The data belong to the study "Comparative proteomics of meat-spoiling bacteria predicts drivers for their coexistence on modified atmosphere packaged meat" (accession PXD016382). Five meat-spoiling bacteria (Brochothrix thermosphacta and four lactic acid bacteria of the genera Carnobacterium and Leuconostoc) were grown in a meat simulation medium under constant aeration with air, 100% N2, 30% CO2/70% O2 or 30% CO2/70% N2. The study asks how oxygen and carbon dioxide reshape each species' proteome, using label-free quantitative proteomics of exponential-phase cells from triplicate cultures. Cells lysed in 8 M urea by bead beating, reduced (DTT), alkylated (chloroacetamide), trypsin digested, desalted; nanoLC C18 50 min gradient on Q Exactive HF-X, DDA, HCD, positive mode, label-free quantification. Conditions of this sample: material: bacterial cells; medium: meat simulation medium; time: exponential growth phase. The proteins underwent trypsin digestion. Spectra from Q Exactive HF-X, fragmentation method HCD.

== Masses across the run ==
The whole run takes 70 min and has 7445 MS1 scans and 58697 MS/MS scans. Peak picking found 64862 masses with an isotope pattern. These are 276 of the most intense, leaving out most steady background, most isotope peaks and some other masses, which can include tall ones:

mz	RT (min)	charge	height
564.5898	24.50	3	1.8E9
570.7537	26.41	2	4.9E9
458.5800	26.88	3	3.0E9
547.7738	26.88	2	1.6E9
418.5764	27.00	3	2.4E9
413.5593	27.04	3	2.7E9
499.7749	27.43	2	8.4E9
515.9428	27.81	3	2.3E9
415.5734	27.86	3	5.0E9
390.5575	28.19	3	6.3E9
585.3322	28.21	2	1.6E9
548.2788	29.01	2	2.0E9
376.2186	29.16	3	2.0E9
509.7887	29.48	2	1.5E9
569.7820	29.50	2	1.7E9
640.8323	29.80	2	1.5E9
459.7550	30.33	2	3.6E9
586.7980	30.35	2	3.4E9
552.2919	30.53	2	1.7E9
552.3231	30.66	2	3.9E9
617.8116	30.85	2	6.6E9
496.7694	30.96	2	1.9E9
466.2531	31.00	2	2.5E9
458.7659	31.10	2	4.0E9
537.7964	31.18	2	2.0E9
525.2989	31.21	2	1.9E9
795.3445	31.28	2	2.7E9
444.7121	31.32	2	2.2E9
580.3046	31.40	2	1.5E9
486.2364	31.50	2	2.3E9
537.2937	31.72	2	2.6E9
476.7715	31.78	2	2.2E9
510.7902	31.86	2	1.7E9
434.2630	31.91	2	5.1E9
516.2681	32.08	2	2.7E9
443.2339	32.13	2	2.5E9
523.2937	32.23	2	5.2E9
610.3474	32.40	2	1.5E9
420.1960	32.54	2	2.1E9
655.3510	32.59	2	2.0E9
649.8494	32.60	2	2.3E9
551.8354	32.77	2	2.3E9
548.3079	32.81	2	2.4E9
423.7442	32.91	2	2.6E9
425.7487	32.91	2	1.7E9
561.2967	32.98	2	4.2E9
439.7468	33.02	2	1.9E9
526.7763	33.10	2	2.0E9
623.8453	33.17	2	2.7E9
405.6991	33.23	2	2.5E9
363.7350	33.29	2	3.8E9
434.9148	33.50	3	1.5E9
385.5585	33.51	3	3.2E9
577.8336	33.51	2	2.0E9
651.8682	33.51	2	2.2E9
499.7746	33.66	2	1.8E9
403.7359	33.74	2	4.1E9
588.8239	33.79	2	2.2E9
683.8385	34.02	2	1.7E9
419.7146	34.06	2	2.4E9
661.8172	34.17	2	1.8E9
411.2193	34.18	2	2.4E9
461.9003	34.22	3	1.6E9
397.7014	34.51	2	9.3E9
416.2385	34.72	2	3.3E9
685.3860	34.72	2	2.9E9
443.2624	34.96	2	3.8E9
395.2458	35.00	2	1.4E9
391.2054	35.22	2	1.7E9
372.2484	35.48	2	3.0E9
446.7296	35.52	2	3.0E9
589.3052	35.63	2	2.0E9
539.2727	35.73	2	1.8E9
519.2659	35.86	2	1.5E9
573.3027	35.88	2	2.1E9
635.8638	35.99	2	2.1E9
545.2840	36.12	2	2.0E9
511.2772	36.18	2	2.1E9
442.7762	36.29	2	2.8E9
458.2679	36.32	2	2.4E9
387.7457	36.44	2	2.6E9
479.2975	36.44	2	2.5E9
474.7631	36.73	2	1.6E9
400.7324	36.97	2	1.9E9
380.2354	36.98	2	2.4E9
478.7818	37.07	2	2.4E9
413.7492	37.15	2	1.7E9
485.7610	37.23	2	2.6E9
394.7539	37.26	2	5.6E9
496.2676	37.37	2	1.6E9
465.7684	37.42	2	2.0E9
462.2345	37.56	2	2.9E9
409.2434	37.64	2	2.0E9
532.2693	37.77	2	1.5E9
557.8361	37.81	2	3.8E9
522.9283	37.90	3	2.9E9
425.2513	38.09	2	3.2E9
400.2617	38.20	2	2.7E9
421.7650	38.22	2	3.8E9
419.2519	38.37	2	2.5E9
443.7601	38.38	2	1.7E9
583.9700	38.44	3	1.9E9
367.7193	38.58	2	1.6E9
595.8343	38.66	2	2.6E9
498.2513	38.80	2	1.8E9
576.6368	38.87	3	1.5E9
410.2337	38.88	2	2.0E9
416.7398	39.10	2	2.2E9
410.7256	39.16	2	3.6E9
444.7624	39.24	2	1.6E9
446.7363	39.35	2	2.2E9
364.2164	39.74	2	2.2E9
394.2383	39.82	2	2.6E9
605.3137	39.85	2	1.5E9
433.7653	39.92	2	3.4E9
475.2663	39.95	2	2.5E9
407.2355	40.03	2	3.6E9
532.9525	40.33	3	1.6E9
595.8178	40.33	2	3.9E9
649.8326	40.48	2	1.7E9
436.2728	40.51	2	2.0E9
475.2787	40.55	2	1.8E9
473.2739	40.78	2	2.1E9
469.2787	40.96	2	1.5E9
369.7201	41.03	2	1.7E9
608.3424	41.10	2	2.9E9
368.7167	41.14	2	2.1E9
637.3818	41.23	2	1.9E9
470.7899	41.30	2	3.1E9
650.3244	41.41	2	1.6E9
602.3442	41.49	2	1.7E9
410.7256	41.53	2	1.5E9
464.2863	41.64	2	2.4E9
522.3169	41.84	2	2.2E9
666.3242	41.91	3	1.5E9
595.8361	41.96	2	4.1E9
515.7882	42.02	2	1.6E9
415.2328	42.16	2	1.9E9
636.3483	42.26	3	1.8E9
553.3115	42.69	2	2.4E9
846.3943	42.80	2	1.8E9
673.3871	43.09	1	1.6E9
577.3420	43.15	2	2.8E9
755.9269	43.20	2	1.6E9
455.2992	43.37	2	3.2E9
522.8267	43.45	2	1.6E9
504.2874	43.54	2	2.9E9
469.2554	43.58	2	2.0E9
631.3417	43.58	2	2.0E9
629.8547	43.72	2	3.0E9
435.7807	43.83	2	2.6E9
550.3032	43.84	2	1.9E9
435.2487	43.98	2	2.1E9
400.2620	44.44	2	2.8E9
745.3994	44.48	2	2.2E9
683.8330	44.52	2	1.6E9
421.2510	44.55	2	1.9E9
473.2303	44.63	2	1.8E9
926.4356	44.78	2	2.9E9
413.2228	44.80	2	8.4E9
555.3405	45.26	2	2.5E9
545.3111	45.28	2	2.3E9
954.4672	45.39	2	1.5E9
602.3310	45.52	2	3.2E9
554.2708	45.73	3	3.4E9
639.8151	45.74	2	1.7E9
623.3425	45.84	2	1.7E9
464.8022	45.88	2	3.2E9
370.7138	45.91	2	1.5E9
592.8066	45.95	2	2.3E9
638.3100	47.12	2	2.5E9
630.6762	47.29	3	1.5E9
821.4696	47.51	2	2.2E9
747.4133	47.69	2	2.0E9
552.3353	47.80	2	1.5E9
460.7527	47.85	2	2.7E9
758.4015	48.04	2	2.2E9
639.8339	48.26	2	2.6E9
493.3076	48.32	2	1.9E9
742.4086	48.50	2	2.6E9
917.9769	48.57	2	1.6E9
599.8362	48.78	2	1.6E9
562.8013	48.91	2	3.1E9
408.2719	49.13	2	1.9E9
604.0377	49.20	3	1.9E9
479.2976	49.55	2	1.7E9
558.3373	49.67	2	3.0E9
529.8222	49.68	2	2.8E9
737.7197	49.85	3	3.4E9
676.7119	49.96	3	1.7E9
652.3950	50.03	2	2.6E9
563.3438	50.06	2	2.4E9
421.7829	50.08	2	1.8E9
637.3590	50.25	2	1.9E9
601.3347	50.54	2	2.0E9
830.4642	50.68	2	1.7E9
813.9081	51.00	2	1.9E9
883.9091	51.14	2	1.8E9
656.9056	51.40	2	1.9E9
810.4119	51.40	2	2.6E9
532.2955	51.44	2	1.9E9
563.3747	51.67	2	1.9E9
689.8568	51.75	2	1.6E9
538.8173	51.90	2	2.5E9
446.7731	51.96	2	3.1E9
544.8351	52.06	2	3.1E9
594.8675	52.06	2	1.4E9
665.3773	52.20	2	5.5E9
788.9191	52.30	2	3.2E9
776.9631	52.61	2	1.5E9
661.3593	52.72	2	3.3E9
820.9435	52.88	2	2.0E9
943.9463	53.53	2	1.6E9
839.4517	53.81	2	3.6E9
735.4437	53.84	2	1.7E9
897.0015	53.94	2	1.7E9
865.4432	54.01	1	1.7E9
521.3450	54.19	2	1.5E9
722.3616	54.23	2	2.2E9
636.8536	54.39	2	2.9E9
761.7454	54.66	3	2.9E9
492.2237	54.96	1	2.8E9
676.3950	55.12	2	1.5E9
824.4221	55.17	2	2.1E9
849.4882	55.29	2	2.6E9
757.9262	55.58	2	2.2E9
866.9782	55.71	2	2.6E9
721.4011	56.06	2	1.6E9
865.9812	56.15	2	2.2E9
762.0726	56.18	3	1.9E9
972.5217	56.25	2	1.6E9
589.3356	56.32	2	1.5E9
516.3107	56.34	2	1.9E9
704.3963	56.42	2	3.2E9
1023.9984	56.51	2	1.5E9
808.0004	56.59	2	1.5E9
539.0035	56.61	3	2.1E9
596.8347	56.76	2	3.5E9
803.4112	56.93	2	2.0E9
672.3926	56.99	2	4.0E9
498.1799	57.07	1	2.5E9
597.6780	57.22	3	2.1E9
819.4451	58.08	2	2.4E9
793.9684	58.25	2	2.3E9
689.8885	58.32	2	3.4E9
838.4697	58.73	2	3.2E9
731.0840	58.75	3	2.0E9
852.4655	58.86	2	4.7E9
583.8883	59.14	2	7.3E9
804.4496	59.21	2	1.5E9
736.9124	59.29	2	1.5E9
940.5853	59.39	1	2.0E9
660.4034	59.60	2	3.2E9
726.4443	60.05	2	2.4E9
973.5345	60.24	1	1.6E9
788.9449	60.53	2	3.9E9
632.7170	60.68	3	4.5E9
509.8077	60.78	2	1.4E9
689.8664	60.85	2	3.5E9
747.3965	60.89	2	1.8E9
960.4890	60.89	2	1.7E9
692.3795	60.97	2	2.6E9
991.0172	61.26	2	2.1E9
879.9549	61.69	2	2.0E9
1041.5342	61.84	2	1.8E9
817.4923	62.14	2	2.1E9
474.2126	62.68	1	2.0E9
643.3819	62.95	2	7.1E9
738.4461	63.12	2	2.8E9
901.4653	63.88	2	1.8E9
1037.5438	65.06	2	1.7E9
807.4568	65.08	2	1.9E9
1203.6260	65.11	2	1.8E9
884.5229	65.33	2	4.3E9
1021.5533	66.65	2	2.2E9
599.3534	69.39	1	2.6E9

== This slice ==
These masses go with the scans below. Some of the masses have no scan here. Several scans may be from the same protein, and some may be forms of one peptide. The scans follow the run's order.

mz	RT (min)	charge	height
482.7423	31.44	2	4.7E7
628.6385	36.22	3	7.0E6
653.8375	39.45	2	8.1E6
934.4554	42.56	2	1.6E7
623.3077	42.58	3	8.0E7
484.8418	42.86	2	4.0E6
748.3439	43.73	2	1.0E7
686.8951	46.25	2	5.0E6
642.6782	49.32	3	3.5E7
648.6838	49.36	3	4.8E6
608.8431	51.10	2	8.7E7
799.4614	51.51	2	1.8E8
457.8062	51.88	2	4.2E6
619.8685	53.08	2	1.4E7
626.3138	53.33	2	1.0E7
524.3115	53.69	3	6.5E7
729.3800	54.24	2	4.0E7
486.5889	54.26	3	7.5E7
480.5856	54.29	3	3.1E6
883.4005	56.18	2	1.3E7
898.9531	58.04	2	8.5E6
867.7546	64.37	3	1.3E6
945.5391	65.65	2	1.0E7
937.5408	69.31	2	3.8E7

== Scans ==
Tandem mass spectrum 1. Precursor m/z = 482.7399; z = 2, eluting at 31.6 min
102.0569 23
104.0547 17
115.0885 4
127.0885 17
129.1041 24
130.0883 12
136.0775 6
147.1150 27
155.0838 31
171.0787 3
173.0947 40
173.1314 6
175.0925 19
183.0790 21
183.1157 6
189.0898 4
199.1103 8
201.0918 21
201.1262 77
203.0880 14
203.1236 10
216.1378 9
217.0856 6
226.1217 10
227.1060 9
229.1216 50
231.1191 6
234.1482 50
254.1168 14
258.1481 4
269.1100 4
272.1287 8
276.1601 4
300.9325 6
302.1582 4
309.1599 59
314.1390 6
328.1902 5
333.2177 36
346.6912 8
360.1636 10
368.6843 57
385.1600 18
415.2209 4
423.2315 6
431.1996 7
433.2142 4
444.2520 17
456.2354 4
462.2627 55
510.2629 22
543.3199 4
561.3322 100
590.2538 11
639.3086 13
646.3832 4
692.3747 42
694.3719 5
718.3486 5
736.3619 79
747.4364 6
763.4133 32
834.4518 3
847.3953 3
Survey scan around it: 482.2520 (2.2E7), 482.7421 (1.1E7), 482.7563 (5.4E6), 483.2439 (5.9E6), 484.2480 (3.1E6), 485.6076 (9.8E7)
Possible sequences: {"VEPESFEK": "secure, 99%"}
From: Glutathione peroxidase (gpo, A0A2X0QM73)
Fragment ions: immonium E 102.0569; y(1)-H2O 129.1041; y(1)-NH3 130.0883; y(1) 147.1150; a(2) 201.1262; b(2) 229.1216; y(2)-H2O 258.1481; y(2) 276.1601; internal PES 314.1390; y(6)++ 368.6843; y(3) 423.2315; y(4) 510.2629; internal PESFE 590.2538; y(5) 639.3086; y(6)-H2O 718.3486; y(6) 736.3619; y(7)-H2O 847.3953

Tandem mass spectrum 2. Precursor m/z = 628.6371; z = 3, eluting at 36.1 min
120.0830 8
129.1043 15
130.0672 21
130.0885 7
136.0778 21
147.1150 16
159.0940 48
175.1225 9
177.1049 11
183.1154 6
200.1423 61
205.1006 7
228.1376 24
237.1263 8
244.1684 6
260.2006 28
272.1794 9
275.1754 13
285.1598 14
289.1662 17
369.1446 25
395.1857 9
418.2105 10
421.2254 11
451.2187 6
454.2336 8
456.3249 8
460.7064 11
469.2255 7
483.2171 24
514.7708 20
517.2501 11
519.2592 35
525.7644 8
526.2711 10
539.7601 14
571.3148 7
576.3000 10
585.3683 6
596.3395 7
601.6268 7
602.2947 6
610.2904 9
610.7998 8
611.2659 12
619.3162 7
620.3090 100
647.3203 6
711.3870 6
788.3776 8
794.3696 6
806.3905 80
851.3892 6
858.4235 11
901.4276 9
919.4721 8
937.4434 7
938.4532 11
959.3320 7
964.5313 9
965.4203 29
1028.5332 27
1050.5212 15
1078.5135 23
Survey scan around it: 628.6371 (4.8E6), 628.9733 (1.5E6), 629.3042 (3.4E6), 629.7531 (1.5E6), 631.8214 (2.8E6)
Possible sequences: {"YTRPEM(ox)GNIWTTENR": "secure, 99%"}
From: Adenylosuccinate lyase (CNY62_09015, A0A1D2LXH2)
Fragment ions: immonium Y 136.0778; immonium W 159.0940; y(1) 175.1225; a(2) 237.1263; y(2) 289.1662; y(6)-NH3++ 395.1857; y(3) 418.2105; b(3) 421.2254; b(8)++ 483.2171; y(4) 519.2592; b(9)++ 539.7601; y(5)-H2O 602.2947; y(10)-H2O++ 610.2904; y(5) 620.3090; b(5) 647.3203; y(6)-H2O 788.3776; y(6) 806.3905; b(7) 851.3892; b(8)-CH4SO 901.4276; y(7) 919.4721; b(8) 965.4203; a(9) 1050.5212; b(9) 1078.5135
Probable second peptide in the scan: NIGIM(ox)AHIDAGK (2+), giving y(1) 147.1150; b(2) 228.1376; y(3) 275.1754; b(3) 285.1598; y(7) 711.3870; y(8) 858.4235; y(10) 1028.5332

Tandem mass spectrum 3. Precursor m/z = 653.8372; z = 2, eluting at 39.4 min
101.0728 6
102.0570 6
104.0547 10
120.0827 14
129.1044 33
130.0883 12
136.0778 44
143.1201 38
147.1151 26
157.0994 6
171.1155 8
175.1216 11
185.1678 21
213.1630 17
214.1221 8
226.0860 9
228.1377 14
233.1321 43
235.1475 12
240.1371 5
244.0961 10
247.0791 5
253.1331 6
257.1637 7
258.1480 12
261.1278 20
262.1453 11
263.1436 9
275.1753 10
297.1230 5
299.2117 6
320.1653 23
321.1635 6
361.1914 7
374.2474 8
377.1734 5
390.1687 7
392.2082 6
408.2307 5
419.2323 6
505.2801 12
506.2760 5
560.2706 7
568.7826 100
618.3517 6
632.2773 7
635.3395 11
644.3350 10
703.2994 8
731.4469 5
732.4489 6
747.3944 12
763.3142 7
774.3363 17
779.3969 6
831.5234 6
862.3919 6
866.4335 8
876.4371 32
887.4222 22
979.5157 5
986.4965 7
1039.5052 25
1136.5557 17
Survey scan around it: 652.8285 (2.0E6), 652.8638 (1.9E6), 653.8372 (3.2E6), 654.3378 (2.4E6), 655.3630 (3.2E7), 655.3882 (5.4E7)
Possible sequences: {"GIPYENQMVQK": "secure, 99%"}
From: UDP-N-acetylmuramoylalanine--D-glutamate ligase (murD, A0A1D2LHU6)
Fragment ions: immonium Q 101.0728; immonium E 102.0570; immonium M 104.0547; y(1)-H2O 129.1044; y(1)-NH3 130.0883; immonium Y 136.0778; a(2) 143.1201; y(1) 147.1151; b(2) 171.1155; internal EN-H2O 226.0860; internal VQ 228.1377; internal PY-CO 233.1321; internal EN 244.0961; y(2)-H2O 257.1637; y(2)-NH3 258.1480; internal PY 261.1278; y(2) 275.1753; y(3) 374.2474; internal PYE 390.1687; y(9)++ 568.7826; internal PYENQ 632.2773; y(6) 747.3944; internal PYENQM 763.3142; y(7) 876.4371; y(8) 1039.5052; y(9) 1136.5557

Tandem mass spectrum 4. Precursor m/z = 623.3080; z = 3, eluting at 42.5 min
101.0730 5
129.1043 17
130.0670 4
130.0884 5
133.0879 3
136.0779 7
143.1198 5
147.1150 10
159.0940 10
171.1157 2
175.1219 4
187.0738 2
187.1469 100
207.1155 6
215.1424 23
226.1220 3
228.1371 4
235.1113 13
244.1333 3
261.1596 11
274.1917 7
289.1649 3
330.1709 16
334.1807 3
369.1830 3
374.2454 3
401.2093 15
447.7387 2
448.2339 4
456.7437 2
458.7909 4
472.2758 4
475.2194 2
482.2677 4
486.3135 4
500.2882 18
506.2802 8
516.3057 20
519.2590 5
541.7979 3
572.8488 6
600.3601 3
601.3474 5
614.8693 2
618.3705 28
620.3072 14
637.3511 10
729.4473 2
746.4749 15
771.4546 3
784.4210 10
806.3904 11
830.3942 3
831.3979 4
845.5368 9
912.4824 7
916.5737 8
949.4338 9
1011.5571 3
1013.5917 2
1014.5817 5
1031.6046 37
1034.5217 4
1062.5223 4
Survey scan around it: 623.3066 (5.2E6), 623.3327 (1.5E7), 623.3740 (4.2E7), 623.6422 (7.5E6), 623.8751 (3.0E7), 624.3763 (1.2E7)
Against scan 2, the neutral mass is about 15.99 Da lighter. Shared peaks include that scan's y(1), y(2), y(4), y(5) and y(6). Moved by the same mass, divided by the ion's charge: that scan's b(8) to 949.4338, b(8)++ to 475.2194, b(9) to 1062.5223.
Possible sequences: {"YTRPEMGNIWTTENR": "probable, 90%"}
From: Adenylosuccinate lyase (CNY62_09015, A0A1D2LXH2)
Fragment ions: immonium Y 136.0779; immonium W 159.0940; y(1) 175.1219; y(2) 289.1649; b(8)++ 475.2194; y(4) 519.2590; y(5) 620.3072; y(6) 806.3904; b(8) 949.4338; a(9) 1034.5217; b(9) 1062.5223
Probable second peptide in the scan: TIDAVKPFLNK (2+), giving y(1) 147.1150; b(2) 215.1424; y(2) 261.1596; b(3) 330.1709; y(3) 374.2454; b(4) 401.2093; y(5) 618.3705; y(7) 845.5368; y(8) 916.5737; y(9) 1031.6046

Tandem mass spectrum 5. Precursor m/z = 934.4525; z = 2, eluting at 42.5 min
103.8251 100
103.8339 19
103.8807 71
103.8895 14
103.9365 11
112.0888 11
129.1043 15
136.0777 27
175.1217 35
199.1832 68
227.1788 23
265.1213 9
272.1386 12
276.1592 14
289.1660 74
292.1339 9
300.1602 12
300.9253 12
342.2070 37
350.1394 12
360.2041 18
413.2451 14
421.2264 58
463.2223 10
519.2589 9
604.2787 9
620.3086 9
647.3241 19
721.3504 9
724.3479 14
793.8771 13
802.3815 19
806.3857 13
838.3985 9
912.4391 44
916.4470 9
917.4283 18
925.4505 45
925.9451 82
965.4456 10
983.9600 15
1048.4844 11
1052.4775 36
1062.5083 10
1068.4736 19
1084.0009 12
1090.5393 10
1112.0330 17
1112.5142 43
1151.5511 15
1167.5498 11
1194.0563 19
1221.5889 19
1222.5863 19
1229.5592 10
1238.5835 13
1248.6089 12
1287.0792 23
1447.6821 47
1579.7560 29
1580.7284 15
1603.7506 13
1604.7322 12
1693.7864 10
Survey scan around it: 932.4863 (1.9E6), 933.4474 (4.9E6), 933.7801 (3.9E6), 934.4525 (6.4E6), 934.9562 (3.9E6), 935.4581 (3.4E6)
The same neutral mass as scan 4, in a different charge state and at about the same time. Shared peaks include that scan's b(9), y(1), y(2), y(4), y(5) and y(6).
Possible sequences: {"YTRPEMGNIWTTENR": "secure, 99%"}
From: Adenylosuccinate lyase (CNY62_09015, A0A1D2LXH2)
Fragment ions: immonium R-NH3 112.0888; immonium Y 136.0777; y(1) 175.1217; b(2) 265.1213; y(2)-NH3 272.1386; y(2) 289.1660; b(3) 421.2264; y(4) 519.2589; y(5) 620.3086; b(5) 647.3241; y(12)++ 724.3479; y(13)-NH3++ 793.8771; y(6) 806.3857; b(14)-H2O++ 838.3985; precursor-H2O++ 925.4505; precursor-NH3++ 925.9451; b(9) 1062.5083; y(9) 1090.5393; y(10) 1221.5889; y(10) 13C 1222.5863; b(10) 1248.6089; y(12) 1447.6821; b(13) 1579.7560; b(14) 1693.7864

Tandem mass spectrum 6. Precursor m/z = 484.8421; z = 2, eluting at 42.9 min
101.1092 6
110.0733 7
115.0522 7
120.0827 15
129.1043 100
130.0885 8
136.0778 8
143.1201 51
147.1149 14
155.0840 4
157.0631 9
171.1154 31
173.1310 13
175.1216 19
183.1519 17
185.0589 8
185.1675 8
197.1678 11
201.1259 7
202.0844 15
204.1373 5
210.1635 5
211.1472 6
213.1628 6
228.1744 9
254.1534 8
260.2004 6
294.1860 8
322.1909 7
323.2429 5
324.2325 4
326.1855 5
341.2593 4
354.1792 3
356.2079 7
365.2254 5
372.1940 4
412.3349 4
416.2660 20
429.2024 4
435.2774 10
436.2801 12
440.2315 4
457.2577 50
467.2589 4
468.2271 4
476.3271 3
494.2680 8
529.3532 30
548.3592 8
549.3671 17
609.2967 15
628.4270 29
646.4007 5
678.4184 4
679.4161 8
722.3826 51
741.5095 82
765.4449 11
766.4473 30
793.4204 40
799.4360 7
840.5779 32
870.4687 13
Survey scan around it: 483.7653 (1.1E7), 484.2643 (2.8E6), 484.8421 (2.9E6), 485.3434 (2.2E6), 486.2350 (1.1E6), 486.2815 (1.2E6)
Possible sequences: {"KVLVLGLAR": "secure, 99%"}
From: UDP-N-acetylmuramoylalanine--D-glutamate ligase (murD, A0A1D2LHU6)
Fragment ions: a(1) 101.1092; y(1) 175.1216; b(2)-H2O 210.1635; b(2)-NH3 211.1472; b(2) 228.1744; b(3)-NH3 324.2325; b(3) 341.2593; y(4) 416.2660; precursor-NH3++ 476.3271; y(5) 529.3532; y(6) 628.4270; y(7) 741.5095; y(8) 840.5779

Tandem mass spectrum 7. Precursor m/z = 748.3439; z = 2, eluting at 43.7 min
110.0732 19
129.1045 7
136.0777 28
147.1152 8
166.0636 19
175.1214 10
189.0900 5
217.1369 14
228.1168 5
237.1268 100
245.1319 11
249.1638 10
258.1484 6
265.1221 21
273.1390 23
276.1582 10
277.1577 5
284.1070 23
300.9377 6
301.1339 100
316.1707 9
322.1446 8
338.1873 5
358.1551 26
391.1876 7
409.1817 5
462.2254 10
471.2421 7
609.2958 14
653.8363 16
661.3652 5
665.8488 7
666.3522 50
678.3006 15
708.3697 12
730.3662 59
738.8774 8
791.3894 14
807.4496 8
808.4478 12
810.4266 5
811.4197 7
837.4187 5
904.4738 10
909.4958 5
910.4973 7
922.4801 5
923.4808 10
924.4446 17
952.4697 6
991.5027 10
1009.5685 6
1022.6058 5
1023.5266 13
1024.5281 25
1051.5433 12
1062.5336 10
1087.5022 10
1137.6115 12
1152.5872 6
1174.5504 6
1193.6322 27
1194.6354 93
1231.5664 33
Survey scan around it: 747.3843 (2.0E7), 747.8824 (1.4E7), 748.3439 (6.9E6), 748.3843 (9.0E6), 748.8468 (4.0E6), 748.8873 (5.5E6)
Possible sequences: {"TYGSYSEVFADEK": "secure, 99%"}
From: Putative oxidoreductase, NAD-binding domain protein (BTBSAS_40125, A0A2X0S8Z2)
Fragment ions: y(1)-H2O 129.1045; immonium Y 136.0777; y(1) 147.1152; a(2) 237.1268; y(2)-H2O 258.1484; b(2) 265.1221; y(2) 276.1582; b(3) 322.1446; y(3) 391.1876; b(4) 409.1817; y(4) 462.2254; y(5) 609.2958; y(6) 708.3697; y(7) 837.4187; y(8) 924.4446; y(9) 1087.5022; y(10) 1174.5504; y(11) 1231.5664
Probable second peptide in the scan: YHGLTDVEQIYR (2+), giving y(1) 175.1214; b(2) 301.1339; y(2) 338.1873; b(3) 358.1551; b(4) 471.2421; y(6) 807.4496; y(7) 922.4801; y(8) 1023.5266; y(10) 1193.6322

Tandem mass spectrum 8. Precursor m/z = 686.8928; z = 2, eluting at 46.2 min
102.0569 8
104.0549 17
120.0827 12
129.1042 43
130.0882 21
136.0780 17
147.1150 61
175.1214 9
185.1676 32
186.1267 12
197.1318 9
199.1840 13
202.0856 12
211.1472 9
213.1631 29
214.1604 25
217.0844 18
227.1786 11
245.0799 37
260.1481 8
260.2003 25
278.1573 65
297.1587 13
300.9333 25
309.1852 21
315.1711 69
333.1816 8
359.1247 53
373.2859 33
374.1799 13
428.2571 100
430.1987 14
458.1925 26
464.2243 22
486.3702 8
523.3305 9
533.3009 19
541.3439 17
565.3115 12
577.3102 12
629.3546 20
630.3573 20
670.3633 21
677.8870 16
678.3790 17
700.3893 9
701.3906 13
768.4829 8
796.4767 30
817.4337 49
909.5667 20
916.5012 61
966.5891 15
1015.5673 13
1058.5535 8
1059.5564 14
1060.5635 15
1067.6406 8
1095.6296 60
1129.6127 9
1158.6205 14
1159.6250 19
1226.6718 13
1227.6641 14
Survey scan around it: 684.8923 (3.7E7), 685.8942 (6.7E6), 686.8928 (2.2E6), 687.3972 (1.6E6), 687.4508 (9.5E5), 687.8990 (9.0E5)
Possible sequences: {"RLINEGILGEMK": "probable, 90%"}
From: Putative oxidoreductase, NAD-binding domain protein (BTBSAS_40125, A0A2X0S8Z2)
Fragment ions: immonium E 102.0569; immonium M 104.0549; y(1)-H2O 129.1042; y(1)-NH3 130.0882; y(1) 147.1150; y(2)-H2O 260.1481; y(2) 278.1573; y(4) 464.2243; y(5) 577.3102; precursor-H2O++ 677.8870; precursor-NH3++ 678.3790; a(7) 768.4829; b(7) 796.4767; b(8) 909.5667; b(9) 966.5891; a(10) 1067.6406; b(10) 1095.6296; b(11) 1226.6718

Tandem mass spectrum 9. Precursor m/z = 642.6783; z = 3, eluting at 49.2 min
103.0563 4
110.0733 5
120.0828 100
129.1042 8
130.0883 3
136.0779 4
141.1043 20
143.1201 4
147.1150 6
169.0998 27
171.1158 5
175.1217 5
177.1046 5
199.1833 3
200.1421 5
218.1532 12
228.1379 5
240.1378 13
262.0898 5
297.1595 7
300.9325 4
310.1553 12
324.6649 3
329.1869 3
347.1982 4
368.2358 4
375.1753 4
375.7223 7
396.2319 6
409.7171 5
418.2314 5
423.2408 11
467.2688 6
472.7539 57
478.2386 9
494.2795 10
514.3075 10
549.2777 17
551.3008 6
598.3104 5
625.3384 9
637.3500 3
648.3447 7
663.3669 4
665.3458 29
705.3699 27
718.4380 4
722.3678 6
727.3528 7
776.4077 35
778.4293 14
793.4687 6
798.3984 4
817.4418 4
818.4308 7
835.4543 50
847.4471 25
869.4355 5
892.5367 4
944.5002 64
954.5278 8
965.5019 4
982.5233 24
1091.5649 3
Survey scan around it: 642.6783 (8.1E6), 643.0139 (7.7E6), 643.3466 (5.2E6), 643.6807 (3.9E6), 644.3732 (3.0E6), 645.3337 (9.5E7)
Possible sequences: {"TAHLAGNIGFPAAGVAMEAK": "secure, 99%"}
From: UDP-N-acetylmuramoylalanine--D-glutamate ligase (murD, A0A1D2LHU6)
Fragment ions: immonium H 110.0733; immonium F 120.0828; y(1)-H2O 129.1042; y(1)-NH3 130.0883; internal PA-CO 141.1043; internal IG-CO 143.1201; y(1) 147.1150; internal PA 169.0998; internal IG 171.1158; y(2)-H2O 200.1421; y(2) 218.1532; internal NI 228.1379; internal PAA 240.1378; internal PAAG 297.1595; b(3) 310.1553; b(7)-NH3++ 324.6649; y(3)-H2O 329.1869; y(3) 347.1982; internal PAAGV 396.2319; b(9)-NH3++ 409.7171; b(9)++ 418.2314; b(4) 423.2408; internal PAAGVA 467.2688; y(10)++ 472.7539; y(4) 478.2386; b(5) 494.2795; y(5) 549.2777; b(6) 551.3008; a(7) 637.3500; y(6) 648.3447; b(7) 665.3458; y(7) 705.3699; y(8) 776.4077; b(8) 778.4293; b(9)-H2O 817.4418; b(9)-NH3 818.4308; b(9) 835.4543; y(9) 847.4471; y(10) 944.5002; a(10) 954.5278; b(10)-NH3 965.5019; b(10) 982.5233; y(11) 1091.5649

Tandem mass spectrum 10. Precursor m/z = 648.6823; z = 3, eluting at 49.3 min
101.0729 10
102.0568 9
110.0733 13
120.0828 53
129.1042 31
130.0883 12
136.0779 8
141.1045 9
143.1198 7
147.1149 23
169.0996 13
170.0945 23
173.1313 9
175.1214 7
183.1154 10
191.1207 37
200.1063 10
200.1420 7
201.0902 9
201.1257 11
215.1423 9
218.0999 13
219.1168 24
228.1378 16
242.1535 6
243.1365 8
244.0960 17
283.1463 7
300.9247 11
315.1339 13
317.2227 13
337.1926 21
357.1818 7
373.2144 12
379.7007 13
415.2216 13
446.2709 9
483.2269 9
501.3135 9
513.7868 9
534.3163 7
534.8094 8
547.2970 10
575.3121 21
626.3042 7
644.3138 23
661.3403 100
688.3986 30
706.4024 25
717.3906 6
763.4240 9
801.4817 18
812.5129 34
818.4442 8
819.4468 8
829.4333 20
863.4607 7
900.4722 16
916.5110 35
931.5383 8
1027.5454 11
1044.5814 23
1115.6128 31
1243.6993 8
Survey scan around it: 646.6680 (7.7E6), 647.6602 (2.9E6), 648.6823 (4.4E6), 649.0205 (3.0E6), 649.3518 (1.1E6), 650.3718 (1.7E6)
Possible sequences: {"KAFAENPAAQDLLEEGIK": "secure, 99%"}
From: UDP-N-acetylmuramoylalanine--D-glutamate ligase (murD, A0A1D2LHU6)
Fragment ions: immonium Q 101.0729; immonium E 102.0568; immonium F 120.0828; y(1)-H2O 129.1042; y(1)-NH3 130.0883; internal PA-CO 141.1045; y(1) 147.1149; internal PA 169.0996; b(2)-NH3 183.1154; internal AF-CO 191.1207; internal AQ 200.1063; b(2) 200.1420; internal AE 201.0902; internal LE-CO 215.1423; internal AF 219.1168; internal LE 243.1365; internal EN 244.0960; internal NPA 283.1463; internal AEN 315.1339; y(3) 317.2227; internal QDL 357.1818; b(7)++ 379.7007; b(8)++ 415.2216; y(4) 446.2709; internal PAAQD 483.2269; y(9)-H2O++ 513.7868; b(5) 547.2970; y(5) 575.3121; b(6)-NH3 644.3138; b(6) 661.3403; y(6) 688.3986; y(7) 801.4817; b(8) 829.4333; b(9) 900.4722; y(8) 916.5110; y(9)-NH3 1027.5454; y(9) 1044.5814; y(10) 1115.6128

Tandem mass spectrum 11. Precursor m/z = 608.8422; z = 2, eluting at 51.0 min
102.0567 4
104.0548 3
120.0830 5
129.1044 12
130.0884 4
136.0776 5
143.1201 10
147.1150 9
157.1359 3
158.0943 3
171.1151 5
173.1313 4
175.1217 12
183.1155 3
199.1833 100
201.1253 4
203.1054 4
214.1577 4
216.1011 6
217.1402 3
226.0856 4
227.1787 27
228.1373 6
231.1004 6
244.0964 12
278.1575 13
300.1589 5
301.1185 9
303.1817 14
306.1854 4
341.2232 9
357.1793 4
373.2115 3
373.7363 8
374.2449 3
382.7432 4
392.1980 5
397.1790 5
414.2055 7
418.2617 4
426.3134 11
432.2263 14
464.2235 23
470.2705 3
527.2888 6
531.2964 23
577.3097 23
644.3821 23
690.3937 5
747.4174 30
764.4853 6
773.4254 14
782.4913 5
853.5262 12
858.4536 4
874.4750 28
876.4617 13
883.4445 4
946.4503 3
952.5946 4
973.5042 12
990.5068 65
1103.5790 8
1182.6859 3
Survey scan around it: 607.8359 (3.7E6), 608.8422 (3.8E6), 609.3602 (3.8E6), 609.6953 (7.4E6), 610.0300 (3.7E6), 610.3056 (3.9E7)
Compared with scan 8, the neutral mass is about 156.10 Da lighter. Recurring here: scan 8's y(1), y(2), y(4) and y(5).
Possible sequences: {"LINEGILGEMK": "secure, 99%"}
From: Putative oxidoreductase, NAD-binding domain protein (BTBSAS_40125, A0A2X0S8Z2)
Fragment ions: immonium E 102.0567; immonium M 104.0548; y(1)-H2O 129.1044; y(1)-NH3 130.0884; internal GI-CO 143.1201; y(1) 147.1150; internal GI 171.1151; a(2) 199.1833; internal NE-CO 216.1011; internal NE-H2O 226.0856; b(2) 227.1787; internal IN 228.1373; internal NE 244.0964; y(2) 278.1575; internal EGI 300.1589; internal NEG 301.1185; b(3) 341.2232; internal INE 357.1793; internal INEG 414.2055; y(4) 464.2235; b(4) 470.2705; b(5) 527.2888; y(5) 577.3097; y(6) 690.3937; y(7) 747.4174; y(8)-H2O 858.4536; y(8) 876.4617; y(9) 990.5068
Probable second peptide in the scan: KLLAPGTTAVTELVEQR (3+), giving y(1) 175.1217; y(2) 303.1817; b(4) 426.3134; y(3) 432.2263; y(4) 531.2964; y(5) 644.3821; y(6) 773.4254; b(8) 782.4913; b(9) 853.5262; y(7) 874.4750; b(10) 952.5946; b(12) 1182.6859

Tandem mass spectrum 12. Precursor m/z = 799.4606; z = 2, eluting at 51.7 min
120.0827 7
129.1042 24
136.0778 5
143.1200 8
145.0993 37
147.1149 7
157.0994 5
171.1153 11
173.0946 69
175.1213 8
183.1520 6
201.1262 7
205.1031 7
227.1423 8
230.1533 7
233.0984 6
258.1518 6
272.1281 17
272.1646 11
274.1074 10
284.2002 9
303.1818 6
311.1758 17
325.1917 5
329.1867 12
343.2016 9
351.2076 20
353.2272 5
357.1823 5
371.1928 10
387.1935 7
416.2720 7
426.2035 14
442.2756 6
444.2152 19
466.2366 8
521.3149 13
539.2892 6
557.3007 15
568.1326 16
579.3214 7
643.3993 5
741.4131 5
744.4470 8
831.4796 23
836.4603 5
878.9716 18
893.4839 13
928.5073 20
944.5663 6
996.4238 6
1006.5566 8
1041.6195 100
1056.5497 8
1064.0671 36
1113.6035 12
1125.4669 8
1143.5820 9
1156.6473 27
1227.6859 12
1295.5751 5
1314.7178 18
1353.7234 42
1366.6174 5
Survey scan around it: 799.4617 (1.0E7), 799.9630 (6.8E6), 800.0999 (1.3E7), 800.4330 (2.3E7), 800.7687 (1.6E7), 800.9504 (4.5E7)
Possible sequences: {"IGISADPISTQVLQR": "secure, 99%"}
From: Adenylosuccinate lyase (CNY62_09015, A0A1D2LXH2)
Fragment ions: a(2) 143.1200; b(2) 171.1153; y(1) 175.1213; internal ISA 272.1646; internal SAD 274.1074; b(3) 284.2002; y(2) 303.1818; internal TQV-H2O 311.1758; internal TQV 329.1867; b(4)-H2O 353.2272; internal ISAD 387.1935; y(3) 416.2720; b(5) 442.2756; y(9)++ 521.3149; b(6)-H2O 539.2892; b(6) 557.3007; y(5) 643.3993; y(6) 744.4470; y(7) 831.4796; b(9)-H2O 836.4603; y(8) 944.5663; y(9) 1041.6195; y(10) 1156.6473; y(11) 1227.6859; y(12) 1314.7178

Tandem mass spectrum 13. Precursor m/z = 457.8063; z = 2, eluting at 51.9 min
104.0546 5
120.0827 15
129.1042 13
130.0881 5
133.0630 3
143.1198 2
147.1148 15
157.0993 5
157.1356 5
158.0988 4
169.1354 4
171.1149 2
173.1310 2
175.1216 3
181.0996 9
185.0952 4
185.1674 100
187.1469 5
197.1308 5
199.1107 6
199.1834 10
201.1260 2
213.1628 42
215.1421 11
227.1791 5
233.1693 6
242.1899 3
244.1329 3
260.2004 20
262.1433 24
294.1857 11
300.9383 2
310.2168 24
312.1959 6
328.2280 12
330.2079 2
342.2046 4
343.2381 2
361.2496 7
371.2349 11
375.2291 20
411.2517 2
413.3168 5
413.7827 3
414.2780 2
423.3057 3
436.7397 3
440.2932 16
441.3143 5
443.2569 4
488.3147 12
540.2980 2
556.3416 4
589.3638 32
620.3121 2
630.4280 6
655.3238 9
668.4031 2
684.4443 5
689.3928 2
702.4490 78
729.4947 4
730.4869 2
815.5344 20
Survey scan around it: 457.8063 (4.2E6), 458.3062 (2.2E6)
Possible sequences: {"VLLTLIDK": "secure, 99%"}
From: Adenylosuccinate lyase (CNY62_09015, A0A1D2LXH2)
Fragment ions: y(1)-H2O 129.1042; y(1)-NH3 130.0881; y(1) 147.1148; a(2) 185.1674; internal LT-CO 187.1469; internal LT-H2O 197.1308; internal LL-CO 199.1834; b(2) 213.1628; internal LT 215.1421; internal LL 227.1791; y(2)-H2O 244.1329; y(2) 262.1433; internal LLT-H2O 310.2168; internal LLT 328.2280; internal LID 342.2046; y(3) 375.2291; internal LLTL 441.3143; internal TLID 443.2569; y(4) 488.3147; y(5) 589.3638; y(6)-H2O 684.4443; y(6) 702.4490; y(7) 815.5344

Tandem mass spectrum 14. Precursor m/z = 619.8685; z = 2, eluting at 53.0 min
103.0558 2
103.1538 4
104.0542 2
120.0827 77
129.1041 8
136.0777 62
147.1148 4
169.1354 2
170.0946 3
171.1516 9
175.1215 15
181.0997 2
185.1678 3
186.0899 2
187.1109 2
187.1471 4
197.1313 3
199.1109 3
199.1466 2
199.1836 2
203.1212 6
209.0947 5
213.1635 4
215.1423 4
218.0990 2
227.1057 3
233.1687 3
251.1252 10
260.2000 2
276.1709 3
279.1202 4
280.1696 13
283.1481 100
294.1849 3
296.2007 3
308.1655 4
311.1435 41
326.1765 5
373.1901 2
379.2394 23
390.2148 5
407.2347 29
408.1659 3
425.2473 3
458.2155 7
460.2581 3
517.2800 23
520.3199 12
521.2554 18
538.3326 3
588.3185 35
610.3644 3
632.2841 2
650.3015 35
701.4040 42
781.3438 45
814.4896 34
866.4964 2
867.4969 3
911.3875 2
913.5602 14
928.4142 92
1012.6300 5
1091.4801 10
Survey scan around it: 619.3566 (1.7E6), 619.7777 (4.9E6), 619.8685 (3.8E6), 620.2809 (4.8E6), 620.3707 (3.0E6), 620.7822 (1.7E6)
Possible sequences: {"EPVVLLAGGLDR": "secure, 99%"}
From: UDP-N-acetylmuramoylalanine--D-glutamate ligase (murD, A0A1D2LHU6)
Fragment ions: y(1) 175.1215; internal AGG 186.0899; a(2) 199.1109; b(2)-H2O 209.0947; b(2) 227.1057; internal PVV 296.2007; b(3)-H2O 308.1655; b(3) 326.1765; b(4)-H2O 407.2347; b(4) 425.2473; y(4) 460.2581; y(5) 517.2800; b(5)-H2O 520.3199; b(5) 538.3326; y(6) 588.3185; y(7) 701.4040; y(8) 814.4896; y(9) 913.5602; y(10) 1012.6300
Probable second peptide in the scan: FYFMEMNTR (2+), giving y(2) 276.1709; b(2) 311.1435; y(3) 390.2148; b(3) 458.2155; y(4) 521.2554; y(5) 650.3015; y(6) 781.3438; y(7) 928.4142; y(8) 1091.4801

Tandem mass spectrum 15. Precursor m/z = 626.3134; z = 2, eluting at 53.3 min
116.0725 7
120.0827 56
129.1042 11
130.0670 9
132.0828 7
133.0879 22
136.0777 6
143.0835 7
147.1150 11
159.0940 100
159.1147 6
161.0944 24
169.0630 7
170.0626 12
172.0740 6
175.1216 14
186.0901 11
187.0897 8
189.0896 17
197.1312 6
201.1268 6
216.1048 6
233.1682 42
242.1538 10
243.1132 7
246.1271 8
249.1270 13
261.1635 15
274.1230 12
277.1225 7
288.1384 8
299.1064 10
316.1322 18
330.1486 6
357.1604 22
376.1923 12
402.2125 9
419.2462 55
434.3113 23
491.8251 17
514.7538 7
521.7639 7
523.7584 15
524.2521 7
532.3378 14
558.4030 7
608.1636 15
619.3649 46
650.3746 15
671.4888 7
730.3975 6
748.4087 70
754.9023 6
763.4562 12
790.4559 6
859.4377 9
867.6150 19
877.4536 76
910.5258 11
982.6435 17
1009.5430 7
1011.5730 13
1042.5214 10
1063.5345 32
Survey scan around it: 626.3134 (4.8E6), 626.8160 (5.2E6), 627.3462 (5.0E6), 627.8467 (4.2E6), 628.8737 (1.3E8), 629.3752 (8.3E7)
Possible sequences: {"TSWEESLPFR": "secure, 99%"}
From: Adenylosuccinate lyase (CNY62_09015, A0A1D2LXH2)
Fragment ions: immonium F 120.0827; immonium W 159.0940; a(2) 161.0944; y(1) 175.1216; b(2) 189.0896; internal SL 201.1268; internal SW-CO 246.1271; internal SW 274.1230; internal WE-CO 288.1384; internal WE 316.1322; b(3)-H2O 357.1604; y(3) 419.2462; y(8)-NH3++ 523.7584; y(5) 619.3649; y(6)-H2O 730.3975; y(6) 748.4087; y(7)-H2O 859.4377; y(7) 877.4536; y(8) 1063.5345

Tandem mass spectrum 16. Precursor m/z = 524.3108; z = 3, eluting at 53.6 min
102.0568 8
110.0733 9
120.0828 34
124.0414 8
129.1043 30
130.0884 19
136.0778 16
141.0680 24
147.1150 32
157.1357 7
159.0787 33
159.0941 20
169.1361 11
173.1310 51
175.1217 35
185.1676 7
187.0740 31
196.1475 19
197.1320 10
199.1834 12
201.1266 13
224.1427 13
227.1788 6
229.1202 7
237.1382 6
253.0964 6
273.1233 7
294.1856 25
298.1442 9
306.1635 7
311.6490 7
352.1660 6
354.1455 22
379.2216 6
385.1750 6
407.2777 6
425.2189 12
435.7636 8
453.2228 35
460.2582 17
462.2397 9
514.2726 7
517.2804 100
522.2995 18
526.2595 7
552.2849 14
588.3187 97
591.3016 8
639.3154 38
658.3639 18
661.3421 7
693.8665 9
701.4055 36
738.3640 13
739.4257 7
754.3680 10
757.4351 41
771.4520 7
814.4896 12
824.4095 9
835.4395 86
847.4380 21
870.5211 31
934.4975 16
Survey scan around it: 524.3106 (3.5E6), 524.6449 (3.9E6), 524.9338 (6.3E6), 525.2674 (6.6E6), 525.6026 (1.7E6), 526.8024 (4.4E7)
Relative to scan 14, this peptide measures about 332.19 Da heavier. The peaks in common include scan 14's y(1), y(4), y(5), y(6), y(7) and y(8). Shifted by that mass: scan 14's b(3) to 658.3639 (b(6) here), b(4) to 757.4351 (b(7) here), b(5) to 870.5211 (b(8) here).
Possible sequences: {"GFKEPVVLLAGGLDR": "secure, 99%"}
From: UDP-N-acetylmuramoylalanine--D-glutamate ligase (murD, A0A1D2LHU6)
Fragment ions: immonium E 102.0568; immonium F 120.0828; y(1) 175.1217; y(2)-NH3 273.1233; b(7)++ 379.2216; b(8)++ 435.7636; y(4) 460.2582; b(4) 462.2397; y(5) 517.2804; y(6) 588.3187; b(6) 658.3639; y(7) 701.4055; b(7)-H2O 739.4257; b(7) 757.4351; y(8) 814.4896; b(8) 870.5211

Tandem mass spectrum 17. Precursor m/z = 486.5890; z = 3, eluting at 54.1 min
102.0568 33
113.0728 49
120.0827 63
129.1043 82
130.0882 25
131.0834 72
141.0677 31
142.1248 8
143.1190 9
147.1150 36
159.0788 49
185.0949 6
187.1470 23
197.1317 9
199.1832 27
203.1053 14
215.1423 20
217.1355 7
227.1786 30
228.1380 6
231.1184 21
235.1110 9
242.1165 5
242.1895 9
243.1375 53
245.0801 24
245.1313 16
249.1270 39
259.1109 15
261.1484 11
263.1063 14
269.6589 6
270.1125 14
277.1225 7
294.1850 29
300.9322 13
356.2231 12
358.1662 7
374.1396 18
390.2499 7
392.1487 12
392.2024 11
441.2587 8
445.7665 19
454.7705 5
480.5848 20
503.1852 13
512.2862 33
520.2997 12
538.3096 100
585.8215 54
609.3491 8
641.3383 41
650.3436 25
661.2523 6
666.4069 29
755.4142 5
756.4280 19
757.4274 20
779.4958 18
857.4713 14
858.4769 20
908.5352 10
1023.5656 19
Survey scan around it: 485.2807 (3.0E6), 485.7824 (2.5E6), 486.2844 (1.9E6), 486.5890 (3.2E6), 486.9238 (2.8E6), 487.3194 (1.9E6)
Possible sequences: {"GTEFDELKPFFK": "secure, 99%"}
From: UDP-N-acetylmuramoylalanine--D-glutamate ligase (murD, A0A1D2LHU6)
Fragment ions: immonium E 102.0568; immonium F 120.0827; y(1)-H2O 129.1043; y(1)-NH3 130.0882; a(2) 131.0834; b(2)-H2O 141.0677; y(1) 147.1150; b(2) 159.0788; internal EL-CO 215.1423; internal PF-CO 217.1355; internal FD-CO 235.1110; internal LK 242.1895; internal EL 243.1375; internal DE 245.0801; internal PF 245.1313; internal EF-CO 249.1270; internal EF-H2O 259.1109; y(4)-NH3++ 261.1484; internal FD 263.1063; y(4)++ 269.6589; b(3)-H2O 270.1125; internal EF 277.1225; y(2) 294.1850; internal DEL 358.1662; internal EFD-H2O 374.1396; y(6)++ 390.2499; internal EFD 392.1487; internal PFF 392.2024; y(3) 441.2587; y(7)-H2O++ 445.7665; y(7)++ 454.7705; precursor-H2O+++ 480.5848; y(8)++ 512.2862; y(4)-H2O 520.2997; y(4) 538.3096; y(9)++ 585.8215; y(10)-H2O++ 641.3383; y(10)++ 650.3436; b(6)-H2O 661.2523; y(5) 666.4069; y(6) 779.4958; y(7) 908.5352; y(8) 1023.5656

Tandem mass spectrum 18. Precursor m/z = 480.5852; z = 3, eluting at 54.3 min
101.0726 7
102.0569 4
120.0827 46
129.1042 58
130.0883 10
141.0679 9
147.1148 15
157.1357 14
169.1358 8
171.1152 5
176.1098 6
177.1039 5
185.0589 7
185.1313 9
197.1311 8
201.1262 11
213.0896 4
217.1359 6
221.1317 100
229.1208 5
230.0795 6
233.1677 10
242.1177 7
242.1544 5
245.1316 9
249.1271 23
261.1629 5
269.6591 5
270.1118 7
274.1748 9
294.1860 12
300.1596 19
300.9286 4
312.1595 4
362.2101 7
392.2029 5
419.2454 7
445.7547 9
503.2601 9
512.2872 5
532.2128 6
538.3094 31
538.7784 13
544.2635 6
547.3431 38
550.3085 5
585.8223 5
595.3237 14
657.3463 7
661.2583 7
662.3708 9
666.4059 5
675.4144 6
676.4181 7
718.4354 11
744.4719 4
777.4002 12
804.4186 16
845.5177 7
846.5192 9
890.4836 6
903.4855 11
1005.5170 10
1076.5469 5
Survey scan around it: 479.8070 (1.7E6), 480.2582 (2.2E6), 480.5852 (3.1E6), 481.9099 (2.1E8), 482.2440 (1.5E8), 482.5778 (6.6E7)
Compared with scan 17, the neutral mass is about 18.01 Da lighter. The peaks in common include that scan's y(1), y(2), y(4), y(4)++, y(5), y(8)++ and y(9)++. Shifted by that mass: scan 17's b(2) to 141.0679.
Possible sequences: {"GT(-h2o)EFDELKPFFK": "favoured, 65%", "GTE(-h2o)FDELKPFFK": "outside chance, 25%"}
The fragments leave the site open.
From: UDP-N-acetylmuramoylalanine--D-glutamate ligase (murD, A0A1D2LHU6)
Fragment ions (first sequence): immonium E 102.0569; immonium F 120.0827; y(1)-H2O 129.1042; y(1)-NH3 130.0883; b(2) 141.0679; y(1) 147.1148; y(3)++ 221.1317; a(3) 242.1177; y(4)++ 269.6591; b(3) 270.1118; y(2) 294.1860; internal PFF 392.2029; y(8)++ 512.2872; b(5) 532.2128; y(4) 538.3094; y(9)++ 585.8223; b(6) 661.2583; y(5) 666.4059

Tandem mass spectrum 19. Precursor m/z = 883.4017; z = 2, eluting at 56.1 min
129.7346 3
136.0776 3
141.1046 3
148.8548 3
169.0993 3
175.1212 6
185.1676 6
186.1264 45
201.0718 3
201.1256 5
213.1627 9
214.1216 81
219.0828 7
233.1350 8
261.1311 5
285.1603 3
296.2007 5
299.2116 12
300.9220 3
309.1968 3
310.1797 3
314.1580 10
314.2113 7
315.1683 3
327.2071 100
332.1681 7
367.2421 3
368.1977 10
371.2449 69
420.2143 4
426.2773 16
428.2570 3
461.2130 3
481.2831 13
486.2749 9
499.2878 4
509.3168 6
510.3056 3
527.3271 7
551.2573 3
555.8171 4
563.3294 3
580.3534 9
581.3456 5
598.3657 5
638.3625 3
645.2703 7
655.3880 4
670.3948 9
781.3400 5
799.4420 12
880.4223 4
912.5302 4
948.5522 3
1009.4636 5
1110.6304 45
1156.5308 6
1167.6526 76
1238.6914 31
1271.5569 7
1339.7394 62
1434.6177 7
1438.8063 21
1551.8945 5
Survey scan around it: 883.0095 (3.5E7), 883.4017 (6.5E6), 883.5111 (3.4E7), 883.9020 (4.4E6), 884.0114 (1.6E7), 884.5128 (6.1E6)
Possible sequences: {"MSIYDFEVTEMSGEK": "probable, 90%"}
From: Glutathione peroxidase (gpo, A0A2X0QM73)
Fragment ions: immonium Y 136.0776; b(2)-H2O 201.0718; b(2) 219.0828; b(3)-H2O 314.1580; y(3)-H2O 315.1683; b(3) 332.1681; y(4) 420.2143; y(5) 551.2573; y(7) 781.3400; y(8) 880.4223; y(9) 1009.4636; y(10) 1156.5308; y(11) 1271.5569; y(12) 1434.6177

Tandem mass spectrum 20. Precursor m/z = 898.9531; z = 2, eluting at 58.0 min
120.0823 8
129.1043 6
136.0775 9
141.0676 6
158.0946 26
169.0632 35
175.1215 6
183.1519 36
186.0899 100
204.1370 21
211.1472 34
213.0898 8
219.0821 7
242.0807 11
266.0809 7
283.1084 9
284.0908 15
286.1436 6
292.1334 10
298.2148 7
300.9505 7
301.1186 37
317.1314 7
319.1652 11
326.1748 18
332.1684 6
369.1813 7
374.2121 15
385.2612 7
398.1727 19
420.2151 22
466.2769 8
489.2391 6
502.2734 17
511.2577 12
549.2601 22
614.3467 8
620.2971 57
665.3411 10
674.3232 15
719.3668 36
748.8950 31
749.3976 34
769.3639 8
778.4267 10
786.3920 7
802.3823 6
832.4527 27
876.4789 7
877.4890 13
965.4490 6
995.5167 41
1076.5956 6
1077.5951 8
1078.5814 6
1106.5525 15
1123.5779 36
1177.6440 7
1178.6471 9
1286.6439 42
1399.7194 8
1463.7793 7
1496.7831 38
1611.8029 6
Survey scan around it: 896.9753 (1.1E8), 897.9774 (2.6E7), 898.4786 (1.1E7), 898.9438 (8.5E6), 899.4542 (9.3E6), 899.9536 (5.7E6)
Possible sequences: {"NADPLYQYLVAETDGK": "secure, 99%"}
From: Glutathione peroxidase (gpo, A0A2X0QM73)
Fragment ions: y(1)-H2O 129.1043; immonium Y 136.0775; a(2) 158.0946; b(2)-NH3 169.0632; internal PL-CO 183.1519; b(2) 186.0899; y(2) 204.1370; internal PL 211.1472; internal DP 213.0898; b(3)-H2O 283.1084; b(3)-NH3 284.0908; internal YQ 292.1334; b(3) 301.1186; y(3) 319.1652; internal DPL 326.1748; internal PLY 374.2121; b(4) 398.1727; y(4) 420.2151; internal DPLY 489.2391; internal PLYQ 502.2734; b(5) 511.2577; y(5) 549.2601; y(6) 620.2971; internal PLYQY 665.3411; b(6) 674.3232; y(7) 719.3668; y(13)++ 748.8950; y(13)++ 13C 749.3976; internal PLYQYL 778.4267; b(7) 802.3823; y(8) 832.4527; b(8) 965.4490; y(9) 995.5167; y(10)-NH3 1106.5525; y(10) 1123.5779; y(11) 1286.6439; y(12) 1399.7194; y(13) 1496.7831; y(14) 1611.8029

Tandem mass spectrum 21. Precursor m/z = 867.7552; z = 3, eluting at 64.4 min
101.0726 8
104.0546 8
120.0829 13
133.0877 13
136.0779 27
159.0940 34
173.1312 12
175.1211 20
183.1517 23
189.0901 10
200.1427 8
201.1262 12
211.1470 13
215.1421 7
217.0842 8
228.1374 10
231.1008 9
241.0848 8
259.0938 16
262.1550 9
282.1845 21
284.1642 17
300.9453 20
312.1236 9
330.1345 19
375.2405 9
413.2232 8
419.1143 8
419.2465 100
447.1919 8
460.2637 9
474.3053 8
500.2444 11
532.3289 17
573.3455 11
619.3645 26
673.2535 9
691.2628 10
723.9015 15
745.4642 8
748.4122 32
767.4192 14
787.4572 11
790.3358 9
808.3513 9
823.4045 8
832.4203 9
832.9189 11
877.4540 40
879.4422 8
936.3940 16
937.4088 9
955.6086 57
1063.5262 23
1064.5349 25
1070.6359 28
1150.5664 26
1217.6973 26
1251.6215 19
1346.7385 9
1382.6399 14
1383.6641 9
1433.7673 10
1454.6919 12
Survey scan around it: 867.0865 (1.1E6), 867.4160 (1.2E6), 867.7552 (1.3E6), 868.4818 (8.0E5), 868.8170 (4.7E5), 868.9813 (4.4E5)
Possible sequences: {"EEAYDTVQPLAMTSWEESLPFR with an M+2 precursor": "secure, 99%"}
From: Adenylosuccinate lyase (CNY62_09015, A0A1D2LXH2)
Fragment ions: immonium Q 101.0726; immonium M 104.0546; immonium F 120.0829; immonium Y 136.0779; immonium W 159.0940; internal TV-CO 173.1312; y(1) 175.1211; internal PL-CO 183.1517; internal TS 189.0901; internal VQ-CO 200.1427; internal TV 201.1262; internal PL 211.1470; internal DT 217.0842; internal VQ 228.1374; a(2) 231.1008; b(2)-H2O 241.0848; b(2) 259.0938; internal PLA 282.1845; b(3)-H2O 312.1236; b(3) 330.1345; y(3) 419.2465; y(4) 532.3289; y(5) 619.3645; b(6)-H2O 691.2628; y(6) 748.4122; b(7)-H2O 790.3358; b(7) 808.3513; y(14)-H2O++ 823.4045; y(14)++ 832.4203; y(14)++ 13C 832.9189; y(7) 877.4540; b(8) 936.3940; y(8) 1063.5262; y(8) 13C 1064.5349; y(9) 1150.5664; y(10) 1251.6215; y(11) 1382.6399

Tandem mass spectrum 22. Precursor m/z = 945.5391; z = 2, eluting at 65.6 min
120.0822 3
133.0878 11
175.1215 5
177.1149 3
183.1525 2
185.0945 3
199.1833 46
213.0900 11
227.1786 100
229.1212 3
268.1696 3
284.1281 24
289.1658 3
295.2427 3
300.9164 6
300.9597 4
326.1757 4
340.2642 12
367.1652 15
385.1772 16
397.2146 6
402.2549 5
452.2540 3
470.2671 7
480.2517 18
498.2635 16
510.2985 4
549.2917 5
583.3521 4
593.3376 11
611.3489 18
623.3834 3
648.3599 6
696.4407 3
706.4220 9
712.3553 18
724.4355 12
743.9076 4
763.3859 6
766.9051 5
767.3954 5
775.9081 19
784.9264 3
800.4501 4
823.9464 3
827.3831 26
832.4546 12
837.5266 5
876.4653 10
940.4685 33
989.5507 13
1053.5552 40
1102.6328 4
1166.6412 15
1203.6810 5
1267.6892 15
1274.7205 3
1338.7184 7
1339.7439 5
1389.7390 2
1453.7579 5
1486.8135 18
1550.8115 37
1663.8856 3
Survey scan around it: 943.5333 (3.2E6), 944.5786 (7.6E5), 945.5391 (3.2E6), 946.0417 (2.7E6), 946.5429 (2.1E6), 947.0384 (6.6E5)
Possible sequences: {"IILPDATILLDYM(ox)LNR": "secure, 99%"}
From: Adenylosuccinate lyase (CNY62_09015, A0A1D2LXH2)
Fragment ions: y(1) 175.1215; internal PD-CO 185.0945; a(2) 199.1833; internal PD 213.0900; b(2) 227.1786; internal LD 229.1212; internal PDA 284.1281; y(2) 289.1658; internal LPD 326.1757; b(3) 340.2642; internal PDAT 385.1772; internal LPDA 397.2146; y(3) 402.2549; internal PDATI 498.2635; y(4) 549.2917; internal PDATIL 611.3489; b(6) 623.3834; y(5)-CH4SO 648.3599; a(7) 696.4407; b(7)-H2O 706.4220; y(5) 712.3553; b(7) 724.4355; y(13)-CH4SO++ 743.9076; y(6)-CH4SO 763.3859; y(13)-H2O++ 766.9051; y(13)-NH3++ 767.3954; y(13)++ 775.9081; y(14)-CH4SO++ 800.4501; y(6) 827.3831; y(14)++ 832.4546; b(8) 837.5266; y(7)-CH4SO 876.4653; y(7) 940.4685; y(8)-CH4SO 989.5507; y(8) 1053.5552; y(9) 1166.6412; y(10) 1267.6892; y(11)-CH4SO 1274.7205; y(11) 1338.7184; y(12) 1453.7579; y(13)-CH4SO 1486.8135; y(13) 1550.8115; y(14) 1663.8856

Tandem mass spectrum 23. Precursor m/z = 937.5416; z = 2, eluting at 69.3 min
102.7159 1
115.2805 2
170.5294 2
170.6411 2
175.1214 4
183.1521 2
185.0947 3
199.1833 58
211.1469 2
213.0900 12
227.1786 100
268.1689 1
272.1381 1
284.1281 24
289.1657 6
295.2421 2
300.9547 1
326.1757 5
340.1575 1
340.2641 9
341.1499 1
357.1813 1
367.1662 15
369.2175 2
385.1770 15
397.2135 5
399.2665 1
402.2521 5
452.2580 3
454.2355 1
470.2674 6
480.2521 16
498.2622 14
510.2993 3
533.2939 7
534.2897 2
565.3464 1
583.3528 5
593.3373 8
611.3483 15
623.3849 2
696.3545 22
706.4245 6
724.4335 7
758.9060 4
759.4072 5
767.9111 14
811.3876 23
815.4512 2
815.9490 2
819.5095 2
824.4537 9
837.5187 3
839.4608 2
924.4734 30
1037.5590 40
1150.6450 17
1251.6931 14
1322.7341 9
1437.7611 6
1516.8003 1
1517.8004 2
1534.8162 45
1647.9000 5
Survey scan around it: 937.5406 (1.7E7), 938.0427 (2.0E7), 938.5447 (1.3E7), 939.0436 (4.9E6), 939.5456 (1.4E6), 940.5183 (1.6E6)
Relative to scan 22, this peptide measures about 15.99 Da lighter. The peaks in common include scan 22's b(2), b(3), b(6), b(7), b(8), y(1), y(2) and y(3). Shifted by that mass: scan 22's y(4) to 533.2939, y(5) to 696.3545, y(6) to 811.3876, y(7) to 924.4734, y(8) to 1037.5590.
Possible sequences: {"IILPDATILLDYMLNR": "secure, 99%"}
From: Adenylosuccinate lyase (CNY62_09015, A0A1D2LXH2)
Fragment ions: y(1) 175.1214; internal LP-CO 183.1521; internal PD-CO 185.0947; a(2) 199.1833; internal LP 211.1469; internal PD 213.0900; b(2) 227.1786; y(2)-NH3 272.1381; internal PDA 284.1281; y(2) 289.1657; internal LPD 326.1757; b(3) 340.2641; internal PDAT 385.1770; internal LPDA 397.2135; internal ATIL 399.2665; y(3) 402.2521; internal PDATI 498.2622; y(4) 533.2939; internal PDATIL 611.3483; b(6) 623.3849; y(5) 696.3545; b(7)-H2O 706.4245; b(7) 724.4335; y(13)-H2O++ 758.9060; y(13)-H2O++ 13C 759.4072; y(13)++ 767.9111; y(6) 811.3876; y(14)-H2O++ 815.4512; y(14)-H2O++ 13C 815.9490; b(8)-H2O 819.5095; y(14)++ 824.4537; b(8) 837.5187; y(7) 924.4734; y(8) 1037.5590; y(9) 1150.6450; y(10) 1251.6931; y(11) 1322.7341; y(12) 1437.7611; y(13)-H2O 1516.8003; y(13)-NH3 1517.8004; y(13) 1534.8162; y(14) 1647.9000

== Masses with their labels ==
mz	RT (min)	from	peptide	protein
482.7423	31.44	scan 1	VEPESFEK	gpo
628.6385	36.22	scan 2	YTRPEM(ox)GNIWTTENR	Adenylosuccinate lyase (A0A1D2LXH2)
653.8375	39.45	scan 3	GIPYENQMVQK	murD
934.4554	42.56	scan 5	YTRPEMGNIWTTENR	Adenylosuccinate lyase (A0A1D2LXH2)
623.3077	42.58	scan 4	YTRPEMGNIWTTENR	Adenylosuccinate lyase (A0A1D2LXH2)
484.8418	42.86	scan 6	KVLVLGLAR	murD
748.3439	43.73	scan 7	TYGSYSEVFADEK	Putative oxidoreductase, NAD-binding domain protein (A0A2X0S8Z2)
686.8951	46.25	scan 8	RLINEGILGEMK	Putative oxidoreductase, NAD-binding domain protein (A0A2X0S8Z2)
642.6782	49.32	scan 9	TAHLAGNIGFPAAGVAMEAK	murD
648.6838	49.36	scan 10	KAFAENPAAQDLLEEGIK	murD
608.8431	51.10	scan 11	LINEGILGEMK	Putative oxidoreductase, NAD-binding domain protein (A0A2X0S8Z2)
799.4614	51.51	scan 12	IGISADPISTQVLQR	Adenylosuccinate lyase (A0A1D2LXH2)
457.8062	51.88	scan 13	VLLTLIDK	Adenylosuccinate lyase (A0A1D2LXH2)
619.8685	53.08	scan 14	EPVVLLAGGLDR	murD
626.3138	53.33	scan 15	TSWEESLPFR	Adenylosuccinate lyase (A0A1D2LXH2)
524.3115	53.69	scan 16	GFKEPVVLLAGGLDR	murD
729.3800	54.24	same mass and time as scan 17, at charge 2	GTEFDELKPFFK	murD
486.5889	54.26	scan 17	GTEFDELKPFFK	murD
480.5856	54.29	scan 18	GT(-h2o)EFDELKPFFK (site uncertain)	murD
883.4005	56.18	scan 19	MSIYDFEVTEMSGEK	gpo
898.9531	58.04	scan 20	NADPLYQYLVAETDGK	gpo
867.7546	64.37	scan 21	EEAYDTVQPLAMTSWEESLPFR with an M+2 precursor	Adenylosuccinate lyase (A0A1D2LXH2)
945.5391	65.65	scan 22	IILPDATILLDYM(ox)LNR	Adenylosuccinate lyase (A0A1D2LXH2)
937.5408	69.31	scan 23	IILPDATILLDYMLNR	Adenylosuccinate lyase (A0A1D2LXH2)

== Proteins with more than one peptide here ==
- Scans 1, 19 and 20: 3 peptides of Glutathione peroxidase (gpo, A0A2X0QM73). These scans cover residues 15-29, 115-130 and 155-162 of its 169 residues.
- Scans 2, 4, 5, 12, 13, 15, 21, 22 and 23: 6 peptides of Adenylosuccinate lyase (CNY62_09015, A0A1D2LXH2). These scans cover residues 5-19, 202-216, 311-326, 357-364 and 369-390 of its 433 residues.
- Scans 3, 6, 9, 10, 14, 16, 17 and 18: 7 peptides of UDP-N-acetylmuramoylalanine--D-glutamate ligase (murD, A0A1D2LHU6). These scans cover residues 11-19, 41-58, 81-91, 140-159 and 344-370 of its 450 residues.
- Scans 7, 8 and 11: 3 peptides of Putative oxidoreductase, NAD-binding domain protein (BTBSAS_40125, A0A2X0S8Z2). These scans cover residues 60-72 and 143-154 of its 331 residues.